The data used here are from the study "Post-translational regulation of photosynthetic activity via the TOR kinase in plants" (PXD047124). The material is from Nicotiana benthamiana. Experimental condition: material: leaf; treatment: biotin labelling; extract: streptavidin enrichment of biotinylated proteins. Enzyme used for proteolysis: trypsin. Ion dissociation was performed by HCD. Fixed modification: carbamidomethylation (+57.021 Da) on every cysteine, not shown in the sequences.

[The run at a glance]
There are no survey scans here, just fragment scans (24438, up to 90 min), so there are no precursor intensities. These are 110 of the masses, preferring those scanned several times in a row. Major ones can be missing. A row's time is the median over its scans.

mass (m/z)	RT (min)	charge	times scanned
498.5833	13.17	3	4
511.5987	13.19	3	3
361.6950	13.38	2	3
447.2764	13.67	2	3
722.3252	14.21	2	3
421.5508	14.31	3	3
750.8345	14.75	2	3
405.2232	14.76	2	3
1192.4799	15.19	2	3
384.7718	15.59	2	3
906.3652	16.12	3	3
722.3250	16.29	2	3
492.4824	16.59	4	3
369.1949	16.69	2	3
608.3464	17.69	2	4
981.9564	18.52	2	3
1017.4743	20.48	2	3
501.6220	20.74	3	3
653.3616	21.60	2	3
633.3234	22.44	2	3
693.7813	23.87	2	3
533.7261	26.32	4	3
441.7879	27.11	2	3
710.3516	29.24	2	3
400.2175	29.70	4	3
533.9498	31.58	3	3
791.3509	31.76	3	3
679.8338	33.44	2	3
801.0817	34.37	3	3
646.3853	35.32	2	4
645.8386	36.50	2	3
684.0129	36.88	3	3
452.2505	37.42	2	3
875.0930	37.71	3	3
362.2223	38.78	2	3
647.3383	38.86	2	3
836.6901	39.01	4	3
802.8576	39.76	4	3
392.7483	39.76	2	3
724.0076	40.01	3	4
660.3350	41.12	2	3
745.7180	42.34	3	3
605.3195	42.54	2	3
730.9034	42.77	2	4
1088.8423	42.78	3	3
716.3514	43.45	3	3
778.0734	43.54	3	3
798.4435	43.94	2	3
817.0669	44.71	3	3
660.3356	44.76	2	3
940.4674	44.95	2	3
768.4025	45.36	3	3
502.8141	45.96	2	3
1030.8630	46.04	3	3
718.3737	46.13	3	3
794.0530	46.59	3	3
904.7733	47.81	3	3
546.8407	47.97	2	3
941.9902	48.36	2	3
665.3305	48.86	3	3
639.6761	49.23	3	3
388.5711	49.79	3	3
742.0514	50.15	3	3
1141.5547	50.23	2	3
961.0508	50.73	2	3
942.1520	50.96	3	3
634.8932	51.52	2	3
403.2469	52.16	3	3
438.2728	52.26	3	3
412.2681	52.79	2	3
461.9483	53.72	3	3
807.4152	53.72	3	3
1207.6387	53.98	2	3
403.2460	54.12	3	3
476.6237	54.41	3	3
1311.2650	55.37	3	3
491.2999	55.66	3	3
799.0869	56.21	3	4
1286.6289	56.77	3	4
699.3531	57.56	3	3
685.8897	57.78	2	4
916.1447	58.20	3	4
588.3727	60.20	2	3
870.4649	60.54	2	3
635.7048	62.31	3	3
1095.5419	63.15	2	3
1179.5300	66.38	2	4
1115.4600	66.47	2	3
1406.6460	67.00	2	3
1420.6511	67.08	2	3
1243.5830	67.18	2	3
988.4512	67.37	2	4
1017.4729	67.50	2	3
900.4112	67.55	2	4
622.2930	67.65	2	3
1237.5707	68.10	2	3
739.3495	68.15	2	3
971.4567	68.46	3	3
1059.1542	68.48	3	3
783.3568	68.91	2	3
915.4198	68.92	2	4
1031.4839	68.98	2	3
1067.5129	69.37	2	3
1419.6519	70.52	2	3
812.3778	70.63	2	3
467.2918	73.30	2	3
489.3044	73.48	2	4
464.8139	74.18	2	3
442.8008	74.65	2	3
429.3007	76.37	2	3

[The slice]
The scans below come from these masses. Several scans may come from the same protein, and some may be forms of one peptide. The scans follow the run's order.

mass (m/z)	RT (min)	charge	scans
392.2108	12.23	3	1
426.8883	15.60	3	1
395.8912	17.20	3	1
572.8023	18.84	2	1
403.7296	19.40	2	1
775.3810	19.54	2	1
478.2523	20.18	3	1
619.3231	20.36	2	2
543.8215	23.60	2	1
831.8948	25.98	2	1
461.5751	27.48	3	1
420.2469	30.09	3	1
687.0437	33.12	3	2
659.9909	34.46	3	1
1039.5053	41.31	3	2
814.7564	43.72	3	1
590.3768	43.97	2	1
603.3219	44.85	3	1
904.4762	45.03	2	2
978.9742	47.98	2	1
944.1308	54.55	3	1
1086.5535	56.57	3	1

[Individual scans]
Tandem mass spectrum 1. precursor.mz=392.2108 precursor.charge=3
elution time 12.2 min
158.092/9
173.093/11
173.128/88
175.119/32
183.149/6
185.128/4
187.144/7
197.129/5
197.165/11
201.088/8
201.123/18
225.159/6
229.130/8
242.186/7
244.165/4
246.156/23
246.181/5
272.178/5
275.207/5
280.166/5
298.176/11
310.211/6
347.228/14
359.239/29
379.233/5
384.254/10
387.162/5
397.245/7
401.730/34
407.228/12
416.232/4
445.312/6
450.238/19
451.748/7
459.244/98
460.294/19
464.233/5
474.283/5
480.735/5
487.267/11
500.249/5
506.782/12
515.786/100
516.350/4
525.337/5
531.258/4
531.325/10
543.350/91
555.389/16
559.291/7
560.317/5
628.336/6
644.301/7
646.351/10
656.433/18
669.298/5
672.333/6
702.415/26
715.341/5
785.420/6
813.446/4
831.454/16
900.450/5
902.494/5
Proposed sequence: GSIDRDATLAR
ID confidence: high
Matched peaks:
  175.119 y1
  246.156 y2
  359.239 y3
  531.325 y5
  646.351 y6
  401.730 y7^2+
  459.244 y8^2+
  515.786 y9^2+
  644.301 b6
  715.341 b7
  158.092 y1-NH3
  229.130 y2-NH3
  628.336 y6-H2O
  785.420 y7-NH3
  900.450 y8-NH3
  450.238 y8-H2O^2+
  506.782 y9-H2O^2+
  173.093 internal-AT
  173.128 internal-SI-CO
  185.128 internal-LA
  201.123 internal-SI
  387.162 internal-DRD
  500.249 internal-IDRD

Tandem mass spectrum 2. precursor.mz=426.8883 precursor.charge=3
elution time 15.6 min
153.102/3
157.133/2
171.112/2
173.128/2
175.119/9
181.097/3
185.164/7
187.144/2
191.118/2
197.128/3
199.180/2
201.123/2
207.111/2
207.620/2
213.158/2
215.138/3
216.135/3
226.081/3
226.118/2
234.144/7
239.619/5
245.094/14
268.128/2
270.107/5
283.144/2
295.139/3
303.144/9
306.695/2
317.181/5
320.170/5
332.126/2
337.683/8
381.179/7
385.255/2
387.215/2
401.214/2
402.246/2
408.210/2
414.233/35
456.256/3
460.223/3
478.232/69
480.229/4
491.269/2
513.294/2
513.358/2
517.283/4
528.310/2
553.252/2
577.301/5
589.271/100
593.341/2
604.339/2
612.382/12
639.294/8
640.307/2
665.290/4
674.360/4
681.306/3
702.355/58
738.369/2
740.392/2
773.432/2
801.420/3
Proposed sequence: YRPGDIVPM[Oxidation]SK
ID confidence: high
Matched peaks:
  234.144 y2
  381.179 y3
  478.232 y4
  239.619 y4^2+
  577.301 y5
  320.170 b2
  589.271 b5
  295.139 b5^2+
  702.355 b6
  801.420 b7
  401.214 b7^2+
  216.135 y2-H2O
  317.181 y3-CH4SO
  414.233 y4-CH4SO
  460.223 y4-H2O
  207.620 y4-CH4SO^2+
  303.144 b2-NH3
  674.360 a6
  773.432 a7
  185.164 internal-IV-CO
  197.128 internal-VP
  213.158 internal-IV
  245.094 internal-PM[Oxidation]
  270.107 internal-PGD
  332.126 internal-PM[Oxidation]S

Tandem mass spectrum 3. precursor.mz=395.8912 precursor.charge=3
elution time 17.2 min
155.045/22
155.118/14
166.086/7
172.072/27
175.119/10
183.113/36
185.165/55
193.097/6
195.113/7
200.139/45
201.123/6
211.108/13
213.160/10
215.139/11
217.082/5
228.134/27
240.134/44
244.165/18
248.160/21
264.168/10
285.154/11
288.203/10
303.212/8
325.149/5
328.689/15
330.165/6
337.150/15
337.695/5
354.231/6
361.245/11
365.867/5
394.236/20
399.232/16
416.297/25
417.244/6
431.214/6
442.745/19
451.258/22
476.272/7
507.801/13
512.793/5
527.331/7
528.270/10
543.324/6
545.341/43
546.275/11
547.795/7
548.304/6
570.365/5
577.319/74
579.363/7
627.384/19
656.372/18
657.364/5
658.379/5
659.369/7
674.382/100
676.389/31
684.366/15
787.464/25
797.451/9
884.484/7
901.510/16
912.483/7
Proposed sequence: GNINIEELRK
ID confidence: high
Matched peaks:
  303.212 y2
  416.297 y3
  545.341 y4
  674.382 y5
  337.695 y5^2+
  787.464 y6
  394.236 y6^2+
  901.510 y7
  451.258 y7^2+
  507.801 y8^2+
  172.072 b2
  285.154 b3
  200.139 y3-NH3^2+
  527.331 y4-H2O
  264.168 y4-H2O^2+
  656.372 y5-H2O
  328.689 y5-H2O^2+
  884.484 y7-NH3
  442.745 y7-NH3^2+
  155.045 b2-NH3
  228.134 internal-NI
  399.232 internal-ELR

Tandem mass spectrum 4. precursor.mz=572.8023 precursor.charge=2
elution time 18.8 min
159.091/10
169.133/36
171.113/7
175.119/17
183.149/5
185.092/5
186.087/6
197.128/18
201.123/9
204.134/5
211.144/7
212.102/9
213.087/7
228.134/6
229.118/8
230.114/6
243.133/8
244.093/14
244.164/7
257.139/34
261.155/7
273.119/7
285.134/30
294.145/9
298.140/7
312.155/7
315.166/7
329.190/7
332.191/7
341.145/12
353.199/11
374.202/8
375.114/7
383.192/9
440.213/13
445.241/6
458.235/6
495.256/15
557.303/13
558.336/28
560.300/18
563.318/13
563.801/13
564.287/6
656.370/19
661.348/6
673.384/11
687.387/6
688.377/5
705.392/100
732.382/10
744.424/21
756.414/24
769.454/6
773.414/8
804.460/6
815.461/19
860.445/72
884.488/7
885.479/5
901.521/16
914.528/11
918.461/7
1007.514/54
Proposed sequence: AGDPVPLYANK
ID confidence: high
Matched peaks:
  261.155 y2
  332.191 y3
  495.256 y4
  705.392 y6
  353.199 y6^2+
  804.460 y7
  901.521 y8
  244.093 b3
  341.145 b4
  440.213 b5
  315.166 y3-NH3
  884.488 y8-NH3
  563.801 p-H2O^2+
  564.287 p-NH3^2+
  312.155 internal-DPV
  445.241 internal-PLYA

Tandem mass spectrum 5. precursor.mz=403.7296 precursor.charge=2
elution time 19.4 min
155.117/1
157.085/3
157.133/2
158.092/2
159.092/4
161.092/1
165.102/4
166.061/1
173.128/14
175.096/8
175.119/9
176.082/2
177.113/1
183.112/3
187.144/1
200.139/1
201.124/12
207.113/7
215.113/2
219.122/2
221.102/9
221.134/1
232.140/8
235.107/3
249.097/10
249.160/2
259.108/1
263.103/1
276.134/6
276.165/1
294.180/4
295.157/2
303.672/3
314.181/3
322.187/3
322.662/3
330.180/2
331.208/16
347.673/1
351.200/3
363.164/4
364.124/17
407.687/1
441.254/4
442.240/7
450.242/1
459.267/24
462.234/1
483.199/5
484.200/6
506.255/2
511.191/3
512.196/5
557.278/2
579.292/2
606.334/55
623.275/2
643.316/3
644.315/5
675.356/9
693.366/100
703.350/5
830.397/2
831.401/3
Proposed sequence: ISFQVGR
ID confidence: fairly high
Matched peaks:
  175.119 y1
  232.140 y2
  331.208 y3
  459.267 y4
  606.334 y5
  303.672 y5^2+
  693.366 y6
  201.124 b2
  158.092 y1-NH3
  215.113 y2-NH3
  314.181 y3-NH3
  441.254 y4-H2O
  442.240 y4-NH3
  295.157 y5-NH3^2+
  675.356 y6-H2O
  183.112 b2-H2O
  330.180 b3-H2O
  173.128 a2
  207.113 internal-SF-CO
  235.107 internal-SF
  276.134 internal-FQ
  363.164 internal-SFQ
  462.234 internal-SFQV

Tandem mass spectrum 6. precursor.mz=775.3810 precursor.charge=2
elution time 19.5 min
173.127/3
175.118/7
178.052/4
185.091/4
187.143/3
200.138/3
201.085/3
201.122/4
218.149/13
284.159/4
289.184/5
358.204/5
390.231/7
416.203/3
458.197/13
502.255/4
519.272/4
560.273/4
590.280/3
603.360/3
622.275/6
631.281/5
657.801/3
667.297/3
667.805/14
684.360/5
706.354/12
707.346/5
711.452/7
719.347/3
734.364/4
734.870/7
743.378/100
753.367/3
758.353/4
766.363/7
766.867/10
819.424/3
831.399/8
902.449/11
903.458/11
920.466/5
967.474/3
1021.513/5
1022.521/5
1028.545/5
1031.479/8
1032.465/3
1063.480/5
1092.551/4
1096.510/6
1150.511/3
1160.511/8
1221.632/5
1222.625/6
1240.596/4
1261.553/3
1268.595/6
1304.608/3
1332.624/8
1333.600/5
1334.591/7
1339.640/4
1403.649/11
Proposed sequence: RGEDLLM[Oxidation]AEETAAK
ID confidence: high
Matched peaks:
  218.149 y2
  289.184 y3
  390.231 y4
  519.272 y5
  719.347 y7
  1092.551 y10
  458.197 b4
  684.360 b6
  831.399 b7
  416.203 b7^2+
  902.449 b8
  1031.479 b9
  1160.511 b10
  1261.553 b11
  631.281 b11^2+
  1332.624 b12
  1403.649 b13
  200.138 y2-H2O
  201.122 y2-NH3
  502.255 y5-NH3
  967.474 b9-CH4SO
  1096.510 b10-CH4SO
  622.275 b11-H2O^2+
  1268.595 b12-CH4SO
  657.801 b12-H2O^2+
  1339.640 b13-CH4SO
  1304.608 a12
  743.378 p-CH4SO^2+
  766.363 p-H2O^2+
  766.867 p-NH3^2+
  903.458 b8 M+1

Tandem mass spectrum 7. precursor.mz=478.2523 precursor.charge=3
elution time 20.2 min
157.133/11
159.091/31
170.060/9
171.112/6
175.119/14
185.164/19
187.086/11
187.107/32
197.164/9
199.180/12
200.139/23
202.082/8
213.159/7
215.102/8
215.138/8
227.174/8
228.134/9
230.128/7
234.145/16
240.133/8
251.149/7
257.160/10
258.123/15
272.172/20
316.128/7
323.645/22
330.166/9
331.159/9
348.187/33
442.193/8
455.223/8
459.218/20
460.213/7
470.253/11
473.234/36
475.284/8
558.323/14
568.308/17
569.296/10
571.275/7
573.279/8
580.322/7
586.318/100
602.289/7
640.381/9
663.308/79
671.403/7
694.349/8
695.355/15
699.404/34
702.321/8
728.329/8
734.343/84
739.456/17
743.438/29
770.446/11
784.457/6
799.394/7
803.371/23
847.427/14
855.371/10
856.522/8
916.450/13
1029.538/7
Proposed sequence: KQSEILAWENSK
ID confidence: high
Matched peaks:
  234.145 y2
  348.187 y3
  663.308 y5
  734.343 y6
  847.427 y7
  257.160 b2
  473.234 b4
  586.318 b5
  699.404 b6
  770.446 b7
  331.159 y3-NH3
  459.218 y4-H2O
  323.645 y5-NH3^2+
  240.133 b2-NH3
  455.223 b4-H2O
  568.308 b5-H2O
  569.296 b5-NH3
  470.253 b8-NH3^2+
  558.323 a5
  671.403 a6
  199.180 internal-IL-CO
  202.082 internal-NS
  227.174 internal-IL
  230.128 internal-AW-CO
  258.123 internal-AW
  316.128 internal-WE
  330.166 internal-SEI
  159.091 imm W

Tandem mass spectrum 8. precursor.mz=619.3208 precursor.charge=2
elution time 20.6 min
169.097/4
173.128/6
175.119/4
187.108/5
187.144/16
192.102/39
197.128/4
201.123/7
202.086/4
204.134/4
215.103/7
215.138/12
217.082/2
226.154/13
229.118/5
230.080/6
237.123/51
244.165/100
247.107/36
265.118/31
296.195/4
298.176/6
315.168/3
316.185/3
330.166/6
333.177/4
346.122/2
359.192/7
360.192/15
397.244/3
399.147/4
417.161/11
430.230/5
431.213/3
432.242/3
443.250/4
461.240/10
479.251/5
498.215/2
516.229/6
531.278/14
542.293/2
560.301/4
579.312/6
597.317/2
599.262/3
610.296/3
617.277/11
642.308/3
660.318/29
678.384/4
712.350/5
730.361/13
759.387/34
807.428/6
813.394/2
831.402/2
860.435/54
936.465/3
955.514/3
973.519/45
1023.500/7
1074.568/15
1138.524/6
Proposed sequence: YTLTVETADPK
ID confidence: high
Matched peaks:
  244.165 y2
  359.192 y3
  430.230 y4
  531.278 y5
  660.318 y6
  759.387 y7
  860.435 y8
  973.519 y9
  1074.568 y10
  265.118 b2
  479.251 b4
  226.154 y2-H2O
  642.308 y6-H2O
  955.514 y9-H2O
  247.107 b2-H2O
  360.192 b3-H2O
  461.240 b4-H2O
  560.301 b5-H2O
  237.123 a2
  173.128 internal-TV-CO
  187.144 internal-TL-CO
  197.128 internal-TL-H2O
  201.123 internal-TV
  215.138 internal-TL
  229.118 internal-VE
  298.176 internal-TLT-H2O
  316.185 internal-TLT
  330.166 internal-TVE
  417.161 internal-ETAD
  431.213 internal-TVET
  443.250 internal-LTVE

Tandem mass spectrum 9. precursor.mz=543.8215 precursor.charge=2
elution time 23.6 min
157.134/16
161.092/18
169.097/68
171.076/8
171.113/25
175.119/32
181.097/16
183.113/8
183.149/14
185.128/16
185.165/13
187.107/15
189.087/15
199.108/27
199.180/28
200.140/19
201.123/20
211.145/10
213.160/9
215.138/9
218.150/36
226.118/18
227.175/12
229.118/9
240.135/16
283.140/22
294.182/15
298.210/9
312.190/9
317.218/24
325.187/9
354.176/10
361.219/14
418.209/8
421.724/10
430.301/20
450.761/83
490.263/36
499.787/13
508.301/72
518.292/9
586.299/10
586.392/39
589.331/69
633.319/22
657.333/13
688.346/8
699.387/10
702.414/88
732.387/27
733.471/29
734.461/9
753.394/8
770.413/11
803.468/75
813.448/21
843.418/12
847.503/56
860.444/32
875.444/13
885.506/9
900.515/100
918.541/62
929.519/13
Proposed sequence: APANFGVIVAK
ID confidence: medium
Matched peaks:
  218.150 y2
  317.218 y3
  430.301 y4
  586.392 y6
  847.503 y8
  918.541 y9
  508.301 y10^2+
  169.097 b2
  240.135 b3
  354.176 b4
  657.333 b7
  770.413 b8
  200.140 y2-H2O
  201.123 y2-NH3
  499.787 y10-NH3^2+
  753.394 b8-NH3
  283.140 internal-PAN
  418.209 internal-NFGV
  586.299 internal-PANFGV

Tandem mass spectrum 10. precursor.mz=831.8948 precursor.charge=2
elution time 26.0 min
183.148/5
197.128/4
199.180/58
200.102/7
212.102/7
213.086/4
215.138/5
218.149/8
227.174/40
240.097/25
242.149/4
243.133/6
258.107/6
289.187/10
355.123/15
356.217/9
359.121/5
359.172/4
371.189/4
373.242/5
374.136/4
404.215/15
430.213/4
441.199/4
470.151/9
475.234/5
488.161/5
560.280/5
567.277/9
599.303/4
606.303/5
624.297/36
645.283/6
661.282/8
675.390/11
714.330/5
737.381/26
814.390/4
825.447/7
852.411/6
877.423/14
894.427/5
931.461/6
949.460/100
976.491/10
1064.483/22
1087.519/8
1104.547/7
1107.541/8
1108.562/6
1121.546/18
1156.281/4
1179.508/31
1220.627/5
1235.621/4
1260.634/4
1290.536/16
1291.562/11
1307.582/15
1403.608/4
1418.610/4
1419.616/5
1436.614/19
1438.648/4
Proposed sequence: LLEQDDPDLGYDAAK
ID confidence: high
Matched peaks:
  218.149 y2
  289.187 y3
  404.215 y4
  567.277 y5
  624.297 y6
  737.381 y7
  852.411 y8
  949.460 y9
  475.234 y9^2+
  1064.483 y10
  1179.508 y11
  1307.582 y12
  1436.614 y13
  227.174 b2
  356.217 b3
  599.303 b5
  714.330 b6
  1290.536 y12-NH3
  645.283 y12-H2O^2+
  1418.610 y13-H2O
  199.180 a2
  213.086 internal-DP
  215.138 internal-LE-CO
  240.097 internal-EQ-H2O
  243.133 internal-LE
  258.107 internal-EQ
  359.121 internal-QDD
  371.189 internal-LEQ
  441.199 internal-DPDL
  488.161 internal-EQDD
  661.282 internal-PDLGYD
  1419.616 y13-H2O M+1
Looks chimeric with: TSLTGVQVGVDVSGSEK, charge 2, m/z 831.93; its peaks: y9 877.423, y10 976.491, y11 1104.547, y13 1260.634

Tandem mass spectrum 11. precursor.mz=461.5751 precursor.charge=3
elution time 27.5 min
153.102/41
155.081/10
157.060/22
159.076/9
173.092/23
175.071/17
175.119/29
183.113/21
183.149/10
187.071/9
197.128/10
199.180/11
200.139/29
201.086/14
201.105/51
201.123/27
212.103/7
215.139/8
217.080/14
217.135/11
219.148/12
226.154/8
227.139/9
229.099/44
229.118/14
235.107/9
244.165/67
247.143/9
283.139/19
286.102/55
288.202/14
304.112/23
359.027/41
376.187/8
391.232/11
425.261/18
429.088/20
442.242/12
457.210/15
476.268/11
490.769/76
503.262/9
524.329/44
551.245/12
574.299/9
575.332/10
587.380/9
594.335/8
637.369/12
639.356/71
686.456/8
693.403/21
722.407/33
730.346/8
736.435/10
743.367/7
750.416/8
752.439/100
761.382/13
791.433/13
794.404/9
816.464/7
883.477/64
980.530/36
Proposed sequence: SSEVPMIDVHLR
ID confidence: high
Matched peaks:
  175.119 y1
  288.202 y2
  425.261 y3
  524.329 y4
  639.356 y5
  752.439 y6
  883.477 y7
  442.242 y7^2+
  980.530 y8
  490.769 y8^2+
  175.071 b2
  304.112 b3
  157.060 b2-H2O
  286.102 b3-H2O
  197.128 internal-VP
  201.105 internal-PM-CO
  201.123 internal-EV-CO
  217.080 internal-SE
  229.099 internal-PM
  229.118 internal-EV
  457.210 internal-EVPM

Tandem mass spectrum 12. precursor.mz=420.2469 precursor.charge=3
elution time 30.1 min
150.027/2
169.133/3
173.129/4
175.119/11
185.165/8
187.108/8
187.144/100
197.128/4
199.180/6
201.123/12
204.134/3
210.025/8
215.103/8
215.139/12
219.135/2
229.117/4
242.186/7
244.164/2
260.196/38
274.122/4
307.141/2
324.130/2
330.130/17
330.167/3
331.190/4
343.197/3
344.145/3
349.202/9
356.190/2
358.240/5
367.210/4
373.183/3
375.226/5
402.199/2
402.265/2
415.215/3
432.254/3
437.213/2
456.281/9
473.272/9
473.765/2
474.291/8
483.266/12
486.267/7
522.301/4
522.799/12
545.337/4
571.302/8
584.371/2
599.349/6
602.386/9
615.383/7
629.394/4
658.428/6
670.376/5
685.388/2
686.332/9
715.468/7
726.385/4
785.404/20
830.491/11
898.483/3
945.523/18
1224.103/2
Proposed sequence: TIVDDLKVDLK
ID confidence: high
Matched peaks:
  260.196 y2
  375.226 y3
  474.291 y4
  602.386 y5
  715.468 y6
  358.240 y6^2+
  830.491 y7
  945.523 y8
  522.799 y9^2+
  215.139 b2
  242.186 y2-H2O
  456.281 y4-H2O
  584.371 y5-H2O
  197.128 b2-H2O
  187.144 a2
  187.108 internal-VD-CO
  201.123 internal-DL-CO
  215.103 internal-VD
  229.117 internal-DL
  330.130 internal-VDD
  343.197 internal-KVD
  344.145 internal-DDL

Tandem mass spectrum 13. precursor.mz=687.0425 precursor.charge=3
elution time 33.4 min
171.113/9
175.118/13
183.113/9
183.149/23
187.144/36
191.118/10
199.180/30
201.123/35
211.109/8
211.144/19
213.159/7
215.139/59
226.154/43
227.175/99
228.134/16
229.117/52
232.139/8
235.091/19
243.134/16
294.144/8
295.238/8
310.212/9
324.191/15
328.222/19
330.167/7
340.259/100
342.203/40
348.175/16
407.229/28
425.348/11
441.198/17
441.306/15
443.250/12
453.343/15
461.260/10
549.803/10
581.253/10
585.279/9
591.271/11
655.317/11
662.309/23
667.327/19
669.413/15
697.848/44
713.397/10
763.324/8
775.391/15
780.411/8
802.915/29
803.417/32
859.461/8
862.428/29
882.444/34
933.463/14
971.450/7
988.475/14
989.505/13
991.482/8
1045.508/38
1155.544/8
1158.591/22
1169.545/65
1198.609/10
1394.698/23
Proposed sequence: EVLIPIPKPTGYTGADPYK
ID confidence: fairly high
Matched peaks:
  407.229 y3
  971.450 y9
  1169.545 y11
  585.279 y11^2+
  1394.698 y13
  697.848 y13^2+
  802.915 y15^2+
  859.461 y16^2+
  229.117 b2
  342.203 b3
  211.109 b2-H2O
  324.191 b3-H2O
  201.123 a2
  803.417 y15^2+ M+1
Looks chimeric with: TLLYGGIYGYPR, charge 2, m/z 686.86; its peaks: y1 175.118, b2 215.139, b3 328.222, y5 655.317, y8 882.444, y9 1045.508, y10 1158.591, b11 1198.609

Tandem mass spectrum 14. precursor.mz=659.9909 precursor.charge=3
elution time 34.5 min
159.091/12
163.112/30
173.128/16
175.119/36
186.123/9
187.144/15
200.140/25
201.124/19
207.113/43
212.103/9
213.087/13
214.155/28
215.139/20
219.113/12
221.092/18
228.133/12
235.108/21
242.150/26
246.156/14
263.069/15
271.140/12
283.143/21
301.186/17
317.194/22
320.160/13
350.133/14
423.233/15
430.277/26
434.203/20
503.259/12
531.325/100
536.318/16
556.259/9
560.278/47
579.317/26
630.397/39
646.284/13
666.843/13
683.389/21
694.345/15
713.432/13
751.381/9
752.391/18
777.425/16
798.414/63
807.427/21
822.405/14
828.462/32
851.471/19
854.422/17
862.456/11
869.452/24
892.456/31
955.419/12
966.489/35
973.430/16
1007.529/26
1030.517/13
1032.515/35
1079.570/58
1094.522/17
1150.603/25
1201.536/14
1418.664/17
Proposed sequence: YGVNPDPETLDM[Oxidation]VTLAAR
ID confidence: high
Matched peaks:
  175.119 y1
  246.156 y2
  317.194 y3
  430.277 y4
  531.325 y5
  630.397 y6
  777.425 y7
  892.456 y8
  666.843 y12^2+
  221.092 b2
  320.160 b3
  434.203 b4
  646.284 b6
  973.430 b9
  1201.536 b11
  713.432 y7-CH4SO
  828.462 y8-CH4SO
  955.419 b9-H2O
  271.140 internal-GVN
  556.259 internal-PETLD

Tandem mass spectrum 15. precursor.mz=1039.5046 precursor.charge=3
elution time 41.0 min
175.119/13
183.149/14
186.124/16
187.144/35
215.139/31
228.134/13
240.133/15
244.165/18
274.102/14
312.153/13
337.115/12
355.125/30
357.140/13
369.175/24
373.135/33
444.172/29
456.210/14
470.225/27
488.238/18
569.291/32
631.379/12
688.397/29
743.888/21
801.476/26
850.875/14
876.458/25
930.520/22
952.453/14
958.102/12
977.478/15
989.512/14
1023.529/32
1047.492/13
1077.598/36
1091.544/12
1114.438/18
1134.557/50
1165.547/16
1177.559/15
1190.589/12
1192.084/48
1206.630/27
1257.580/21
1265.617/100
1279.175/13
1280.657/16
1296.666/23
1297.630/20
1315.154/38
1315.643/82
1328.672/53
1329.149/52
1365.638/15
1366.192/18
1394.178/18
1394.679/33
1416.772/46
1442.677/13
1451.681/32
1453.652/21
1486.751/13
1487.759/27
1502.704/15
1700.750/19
Proposed sequence: LTDGTVFDSSYERNDPIEFELGSGQVIK
ID confidence: high
Matched peaks:
  244.165 y4^2+
  631.379 y6
  688.397 y7
  801.476 y8
  930.520 y9
  1077.598 y10
  1206.630 y11
  1416.772 y13
  1134.557 y20^2+
  1192.084 y21^2+
  1265.617 y22^2+
  1315.154 y23^2+
  1394.178 y25^2+
  1451.681 y26^2+
  215.139 b2
  488.238 b5
  1700.750 b15
  850.875 b15^2+
  1442.677 y26-H2O^2+
  312.153 b3-H2O
  369.175 b4-H2O
  470.225 b5-H2O
  569.291 b6-H2O
  1453.652 b13-H2O
  187.144 a2
  228.134 internal-QV
  274.102 internal-TDG
  1394.679 y25^2+ M+1

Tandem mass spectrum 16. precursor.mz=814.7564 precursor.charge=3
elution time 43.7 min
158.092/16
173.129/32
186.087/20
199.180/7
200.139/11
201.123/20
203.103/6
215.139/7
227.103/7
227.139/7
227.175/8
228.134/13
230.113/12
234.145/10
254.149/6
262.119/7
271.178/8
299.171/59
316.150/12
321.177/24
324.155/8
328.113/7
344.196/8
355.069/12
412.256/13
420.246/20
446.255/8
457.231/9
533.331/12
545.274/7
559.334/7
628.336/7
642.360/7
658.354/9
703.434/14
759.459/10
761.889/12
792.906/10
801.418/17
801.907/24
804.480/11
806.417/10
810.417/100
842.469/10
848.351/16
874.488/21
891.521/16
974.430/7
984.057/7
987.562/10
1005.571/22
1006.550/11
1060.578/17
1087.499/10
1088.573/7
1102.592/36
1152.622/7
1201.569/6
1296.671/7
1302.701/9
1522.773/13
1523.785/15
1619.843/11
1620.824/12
Proposed sequence: NAILFTYPPEGSFNSTGLIVSSK
ID confidence: high
Matched peaks:
  234.145 y2
  321.177 y3
  420.246 y4
  533.331 y5
  703.434 y7
  804.480 y8
  891.521 y9
  446.255 y9^2+
  1005.571 y10
  1152.622 y11
  1296.671 y13
  1522.773 y15
  761.889 y15^2+
  1619.843 y16
  810.417 y16^2+
  186.087 b2
  299.171 b3
  412.256 b4
  874.488 y9-NH3
  801.418 y16-H2O^2+
  801.907 y16-NH3^2+
  642.360 b6-H2O
  806.417 b7-NH3
  158.092 a2
  271.178 a3
  199.180 internal-IL-CO
  227.103 internal-PE
  227.175 internal-IL
  262.119 internal-FN
  324.155 internal-PPE
  1523.785 y15 M+1

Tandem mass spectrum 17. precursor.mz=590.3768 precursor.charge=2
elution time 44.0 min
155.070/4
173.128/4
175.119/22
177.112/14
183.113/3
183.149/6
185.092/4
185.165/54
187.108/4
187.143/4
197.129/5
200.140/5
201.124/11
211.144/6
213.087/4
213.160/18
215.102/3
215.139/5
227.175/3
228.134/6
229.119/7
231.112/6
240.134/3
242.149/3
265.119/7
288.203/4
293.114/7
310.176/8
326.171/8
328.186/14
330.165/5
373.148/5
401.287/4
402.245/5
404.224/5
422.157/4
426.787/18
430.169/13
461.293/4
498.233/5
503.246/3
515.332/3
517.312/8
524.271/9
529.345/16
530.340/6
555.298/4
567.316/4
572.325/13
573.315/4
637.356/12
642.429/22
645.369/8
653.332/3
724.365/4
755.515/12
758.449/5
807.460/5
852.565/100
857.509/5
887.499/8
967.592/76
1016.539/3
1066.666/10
Proposed sequence: IVDPLLQILR
ID confidence: high
Matched peaks:
  175.119 y1
  288.203 y2
  401.287 y3
  529.345 y4
  642.429 y5
  755.515 y6
  852.565 y7
  426.787 y7^2+
  967.592 y8
  1066.666 y9
  213.160 b2
  328.186 b3
  310.176 b3-H2O
  185.165 a2
  183.149 internal-PL-CO
  185.092 internal-DP-CO
  187.108 internal-VD-CO
  211.144 internal-PL
  213.087 internal-DP
  215.102 internal-VD
  227.175 internal-LL
  242.149 internal-LQ
  326.171 internal-DPL

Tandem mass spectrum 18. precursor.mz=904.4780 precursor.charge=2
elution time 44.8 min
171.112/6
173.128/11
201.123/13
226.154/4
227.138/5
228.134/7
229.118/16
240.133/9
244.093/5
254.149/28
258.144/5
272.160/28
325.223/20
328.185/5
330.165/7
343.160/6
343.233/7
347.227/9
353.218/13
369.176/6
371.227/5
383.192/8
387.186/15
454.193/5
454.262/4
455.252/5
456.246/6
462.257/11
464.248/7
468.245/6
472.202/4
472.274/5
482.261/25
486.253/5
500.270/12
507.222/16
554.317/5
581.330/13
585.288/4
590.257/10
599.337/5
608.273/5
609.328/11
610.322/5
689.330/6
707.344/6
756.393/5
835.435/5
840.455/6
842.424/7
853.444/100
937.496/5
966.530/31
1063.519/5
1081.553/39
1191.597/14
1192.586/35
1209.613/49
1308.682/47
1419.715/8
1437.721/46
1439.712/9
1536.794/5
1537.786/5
Proposed sequence: LGTVEVQDLPFFDTVK
ID confidence: low
Not ruled out: IGTVEVQDLPFFDTVK, low
Leucine and isoleucine cannot be told apart here.
Matched peaks, assuming the first:
  347.227 y3
  462.257 y4
  609.328 y5
  756.393 y6
  853.444 y7
  966.530 y8
  1081.553 y9
  1209.613 y10
  1308.682 y11
  1437.721 y12
  1536.794 y13
  171.112 b2
  272.160 b3
  371.227 b4
  500.270 b5
  599.337 b6
  842.424 b8
  835.435 y7-H2O
  1191.597 y10-H2O
  1192.586 y10-NH3
  1419.715 y12-H2O
  254.149 b3-H2O
  353.218 b4-H2O
  482.261 b5-H2O
  581.330 b6-H2O
  937.496 b9-H2O
  343.233 a4
  472.274 a5
  173.128 internal-TV-CO
  201.123 internal-TV
  228.134 internal-VQ
  229.118 internal-VE
  240.133 internal-GTV-H2O
  244.093 internal-QD
  258.144 internal-GTV
  328.185 internal-VEV
  330.165 internal-TVE
  343.160 internal-VQD
  387.186 internal-GTVE
  456.246 internal-VEVQ
  472.202 internal-EVQD
  507.222 internal-PFFD
  608.273 internal-PFFDT
  1537.786 y13 M+1

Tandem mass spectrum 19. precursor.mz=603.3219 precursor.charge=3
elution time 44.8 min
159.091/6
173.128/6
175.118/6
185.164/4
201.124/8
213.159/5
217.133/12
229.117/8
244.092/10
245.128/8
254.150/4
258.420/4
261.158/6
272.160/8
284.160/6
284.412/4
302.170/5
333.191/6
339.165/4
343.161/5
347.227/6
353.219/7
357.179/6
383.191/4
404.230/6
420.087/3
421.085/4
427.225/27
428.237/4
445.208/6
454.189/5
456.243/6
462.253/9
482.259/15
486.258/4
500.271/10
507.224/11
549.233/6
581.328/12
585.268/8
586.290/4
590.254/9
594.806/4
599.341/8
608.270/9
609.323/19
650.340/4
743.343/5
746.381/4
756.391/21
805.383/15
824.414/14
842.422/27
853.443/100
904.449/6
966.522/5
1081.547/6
Proposed sequence: LGTVEVQDLPFFDTVK
ID confidence: low
Not ruled out: IGTVEVQDLPFFDTVK, low
Leucine and isoleucine cannot be told apart here.
Matched peaks, assuming the first:
  347.227 y3
  462.253 y4
  609.323 y5
  756.391 y6
  853.443 y7
  427.225 y7^2+
  966.522 y8
  1081.547 y9
  272.160 b3
  500.271 b5
  599.341 b6
  842.422 b8
  254.150 b3-H2O
  353.219 b4-H2O
  482.259 b5-H2O
  581.328 b6-H2O
  824.414 b8-H2O
  173.128 internal-TV-CO
  201.124 internal-TV
  217.133 internal-PF-CO
  229.117 internal-VE
  244.092 internal-QD
  245.128 internal-PF
  339.165 internal-EVQ-H2O
  343.161 internal-VQD
  357.179 internal-EVQ
  456.243 internal-VEVQ
  507.224 internal-PFFD
  608.270 internal-PFFDT

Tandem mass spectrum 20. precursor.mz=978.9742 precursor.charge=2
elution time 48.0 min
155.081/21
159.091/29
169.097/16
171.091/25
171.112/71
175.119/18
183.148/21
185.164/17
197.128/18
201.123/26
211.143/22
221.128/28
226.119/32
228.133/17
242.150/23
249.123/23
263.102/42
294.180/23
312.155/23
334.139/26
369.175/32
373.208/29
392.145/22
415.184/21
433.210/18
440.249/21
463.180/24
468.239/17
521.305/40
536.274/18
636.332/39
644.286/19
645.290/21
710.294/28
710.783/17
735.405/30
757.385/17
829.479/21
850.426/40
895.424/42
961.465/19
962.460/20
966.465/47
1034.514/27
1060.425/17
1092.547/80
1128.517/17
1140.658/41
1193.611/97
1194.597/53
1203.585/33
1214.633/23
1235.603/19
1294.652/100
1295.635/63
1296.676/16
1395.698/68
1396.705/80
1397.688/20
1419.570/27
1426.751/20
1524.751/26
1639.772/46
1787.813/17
Proposed sequence: VAFDETTTLEDVDNLFK
ID confidence: high
Matched peaks:
  294.180 y2
  521.305 y4
  636.332 y5
  735.405 y6
  850.426 y7
  1092.547 y9
  1193.611 y10
  1294.652 y11
  1395.698 y12
  1524.751 y13
  1639.772 y14
  171.112 b2
  433.210 b4
  961.465 y8-H2O
  962.460 y8-NH3
  645.290 b6-H2O
  334.139 internal-AFD
  392.145 internal-FDE
  463.180 internal-AFDE
  1396.705 y12 M+1

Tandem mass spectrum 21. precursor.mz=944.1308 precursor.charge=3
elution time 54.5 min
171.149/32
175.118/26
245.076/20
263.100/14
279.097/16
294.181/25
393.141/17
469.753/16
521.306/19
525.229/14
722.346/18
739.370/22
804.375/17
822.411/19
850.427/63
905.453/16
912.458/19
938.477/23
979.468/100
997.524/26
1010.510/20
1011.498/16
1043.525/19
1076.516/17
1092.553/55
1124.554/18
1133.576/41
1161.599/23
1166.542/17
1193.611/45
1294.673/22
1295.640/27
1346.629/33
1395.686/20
Proposed sequence: VVDNNTITVSFDETTTLEDVDNLFK picked at isotope +1
ID confidence: fairly high
Matched peaks:
  294.181 y2
  521.306 y4
  850.427 y7
  979.468 y8
  1092.553 y9
  1193.611 y10
  1395.686 y12
  1043.525 b10
  525.229 b5-NH3
  171.149 a2
  245.076 internal-DE
  263.100 internal-FD

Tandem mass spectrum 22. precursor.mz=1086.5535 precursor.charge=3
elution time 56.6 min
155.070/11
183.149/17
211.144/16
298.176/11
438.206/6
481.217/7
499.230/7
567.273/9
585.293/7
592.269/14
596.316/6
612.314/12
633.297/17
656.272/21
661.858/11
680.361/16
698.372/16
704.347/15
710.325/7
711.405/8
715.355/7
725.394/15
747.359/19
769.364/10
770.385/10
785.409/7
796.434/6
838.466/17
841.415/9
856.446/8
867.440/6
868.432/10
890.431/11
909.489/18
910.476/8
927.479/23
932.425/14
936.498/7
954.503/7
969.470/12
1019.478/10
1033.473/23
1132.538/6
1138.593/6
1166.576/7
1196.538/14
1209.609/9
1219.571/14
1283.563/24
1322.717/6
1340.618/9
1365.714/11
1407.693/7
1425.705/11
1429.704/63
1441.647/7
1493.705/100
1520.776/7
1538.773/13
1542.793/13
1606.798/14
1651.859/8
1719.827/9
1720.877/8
Proposed sequence: SEPLGTISAAPWGSALILPISYTYIAM[Oxidation]M[Oxidation]GSK
ID confidence: high
Matched peaks:
  438.206 y4
  656.272 y6
  769.364 y7
  932.425 y8
  1033.473 y9
  1196.538 y10
  1283.563 y11
  1493.705 y13
  747.359 y13^2+
  1606.798 y14
  585.293 b6
  698.372 b7
  785.409 b8
  856.446 b9
  927.479 b10
  1425.705 b15
  1538.773 b16
  1651.859 b17
  868.432 y8-CH4SO
  969.470 y9-CH4SO
  1132.538 y10-CH4SO
  1219.571 y11-CH4SO
  1429.704 y13-CH4SO
  715.355 y13-CH4SO^2+
  1542.793 y14-CH4SO
  567.273 b6-H2O
  680.361 b7-H2O
  1407.693 b15-H2O
  1520.776 b16-H2O
  183.149 internal-PL-CO
  211.144 internal-PL
  298.176 internal-PIS
  499.230 internal-PWGSA
  612.314 internal-PWGSAL

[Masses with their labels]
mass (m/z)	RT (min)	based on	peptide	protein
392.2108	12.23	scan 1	GSIDRDATLAR	Remorin-like (A0A1U7W1A6)
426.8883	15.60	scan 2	YRPGDIVPM[Oxidation]SK	Uncharacterized protein LOC104217607 (A0A1U7VDS0)
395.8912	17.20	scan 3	GNINIEELRK	Glycine cleavage system P protein (A0A1S3Z4R3)
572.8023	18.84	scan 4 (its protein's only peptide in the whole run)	AGDPVPLYANK	Transmembrane 9 superfamily member (A0A1U7W8T8) (rests on one peptide)
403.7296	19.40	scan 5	ISFQVGR	Uncharacterized protein LOC104217607 (A0A1U7VDS0)
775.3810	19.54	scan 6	RGEDLLM[Oxidation]AEETAAK	Remorin-like (A0A1U7W1A6)
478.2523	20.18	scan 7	KQSEILAWENSK	Remorin-like (A0A1U7W1A6)
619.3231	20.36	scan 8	YTLTVETADPK	Signal peptidase complex subunit 2 (A0A1U7XPJ2)
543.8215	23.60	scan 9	APANFGVIVAK (uncertain)	-
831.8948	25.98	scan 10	LLEQDDPDLGYDAAK	Chaperonin CPN60-2, mitochondrial-like (A0A1U7V0A8)
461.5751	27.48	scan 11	SSEVPMIDVHLR	Uncharacterized protein LOC104217607 (A0A1U7VDS0)
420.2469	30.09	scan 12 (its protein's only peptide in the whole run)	TIVDDLKVDLK	Guanine nucleotide-binding protein subunit beta-like protein (A0A1U7WMC0) (rests on one peptide)
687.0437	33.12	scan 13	EVLIPIPKPTGYTGADPYK	Uncharacterized protein LOC104217607 (A0A1U7VDS0)
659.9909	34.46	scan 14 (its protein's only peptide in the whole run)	YGVNPDPETLDM[Oxidation]VTLAAR	Uncharacterized protein C167.05 (A0A1U7X140) (rests on one peptide)
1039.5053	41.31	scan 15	LTDGTVFDSSYERNDPIEFELGSGQVIK	peptidylprolyl isomerase (A0A1U7XPM1)
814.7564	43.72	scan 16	NAILFTYPPEGSFNSTGLIVSSK	Signal peptidase complex subunit 2 (A0A1U7XPJ2)
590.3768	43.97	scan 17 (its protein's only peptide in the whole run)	IVDPLLQILR	Uncharacterized protein LOC107816181 isoform X1 (A0A1S4C8C3) (rests on one peptide)
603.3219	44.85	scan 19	LGTVEVQDLPFFDTVK (I or L uncertain)	Glycine cleavage system P protein (A0A1S3Z4R3)
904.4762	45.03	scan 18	LGTVEVQDLPFFDTVK (I or L uncertain)	Glycine cleavage system P protein (A0A1S3Z4R3)
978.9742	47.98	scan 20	VAFDETTTLEDVDNLFK	Glycine cleavage system P protein (A0A1S3Z4R3)
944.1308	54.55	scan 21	VVDNNTITVSFDETTTLEDVDNLFK picked at isotope +1	a variant or close relative of Glycine cleavage system P protein (A0A1S3Z4R3)
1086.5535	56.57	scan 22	SEPLGTISAAPWGSALILPISYTYIAM[Oxidation]M[Oxidation]GSK	Glycine cleavage system P protein (A0A1S3Z4R3)

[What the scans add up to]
- Scans 1, 6 and 7: 3 peptides of Remorin-like (LOC104221604, A0A1U7W1A6, Nicotiana sylvestris). These scans cover residues 52-62, 90-101 and 149-162 of its 178 residues.
- Scans 2, 5, 11 and 13: 4 peptides of Uncharacterized protein LOC104217607 (LOC104217607, A0A1U7VDS0, Nicotiana sylvestris). These scans cover residues 27-37, 64-89 and 104-115 of its 222 residues.
- Scans 3, 18, 19, 20, 21 and 22: 5 peptides of Glycine cleavage system P protein (LOC107783010, A0A1S3Z4R3, Nicotiana tabacum) or of its close relatives.
- Scans 8 and 16: 2 peptides of Signal peptidase complex subunit 2 (LOC104239778, A0A1U7XPJ2, Nicotiana sylvestris). These scans cover residues 103-125 and 133-143 of its 191 residues.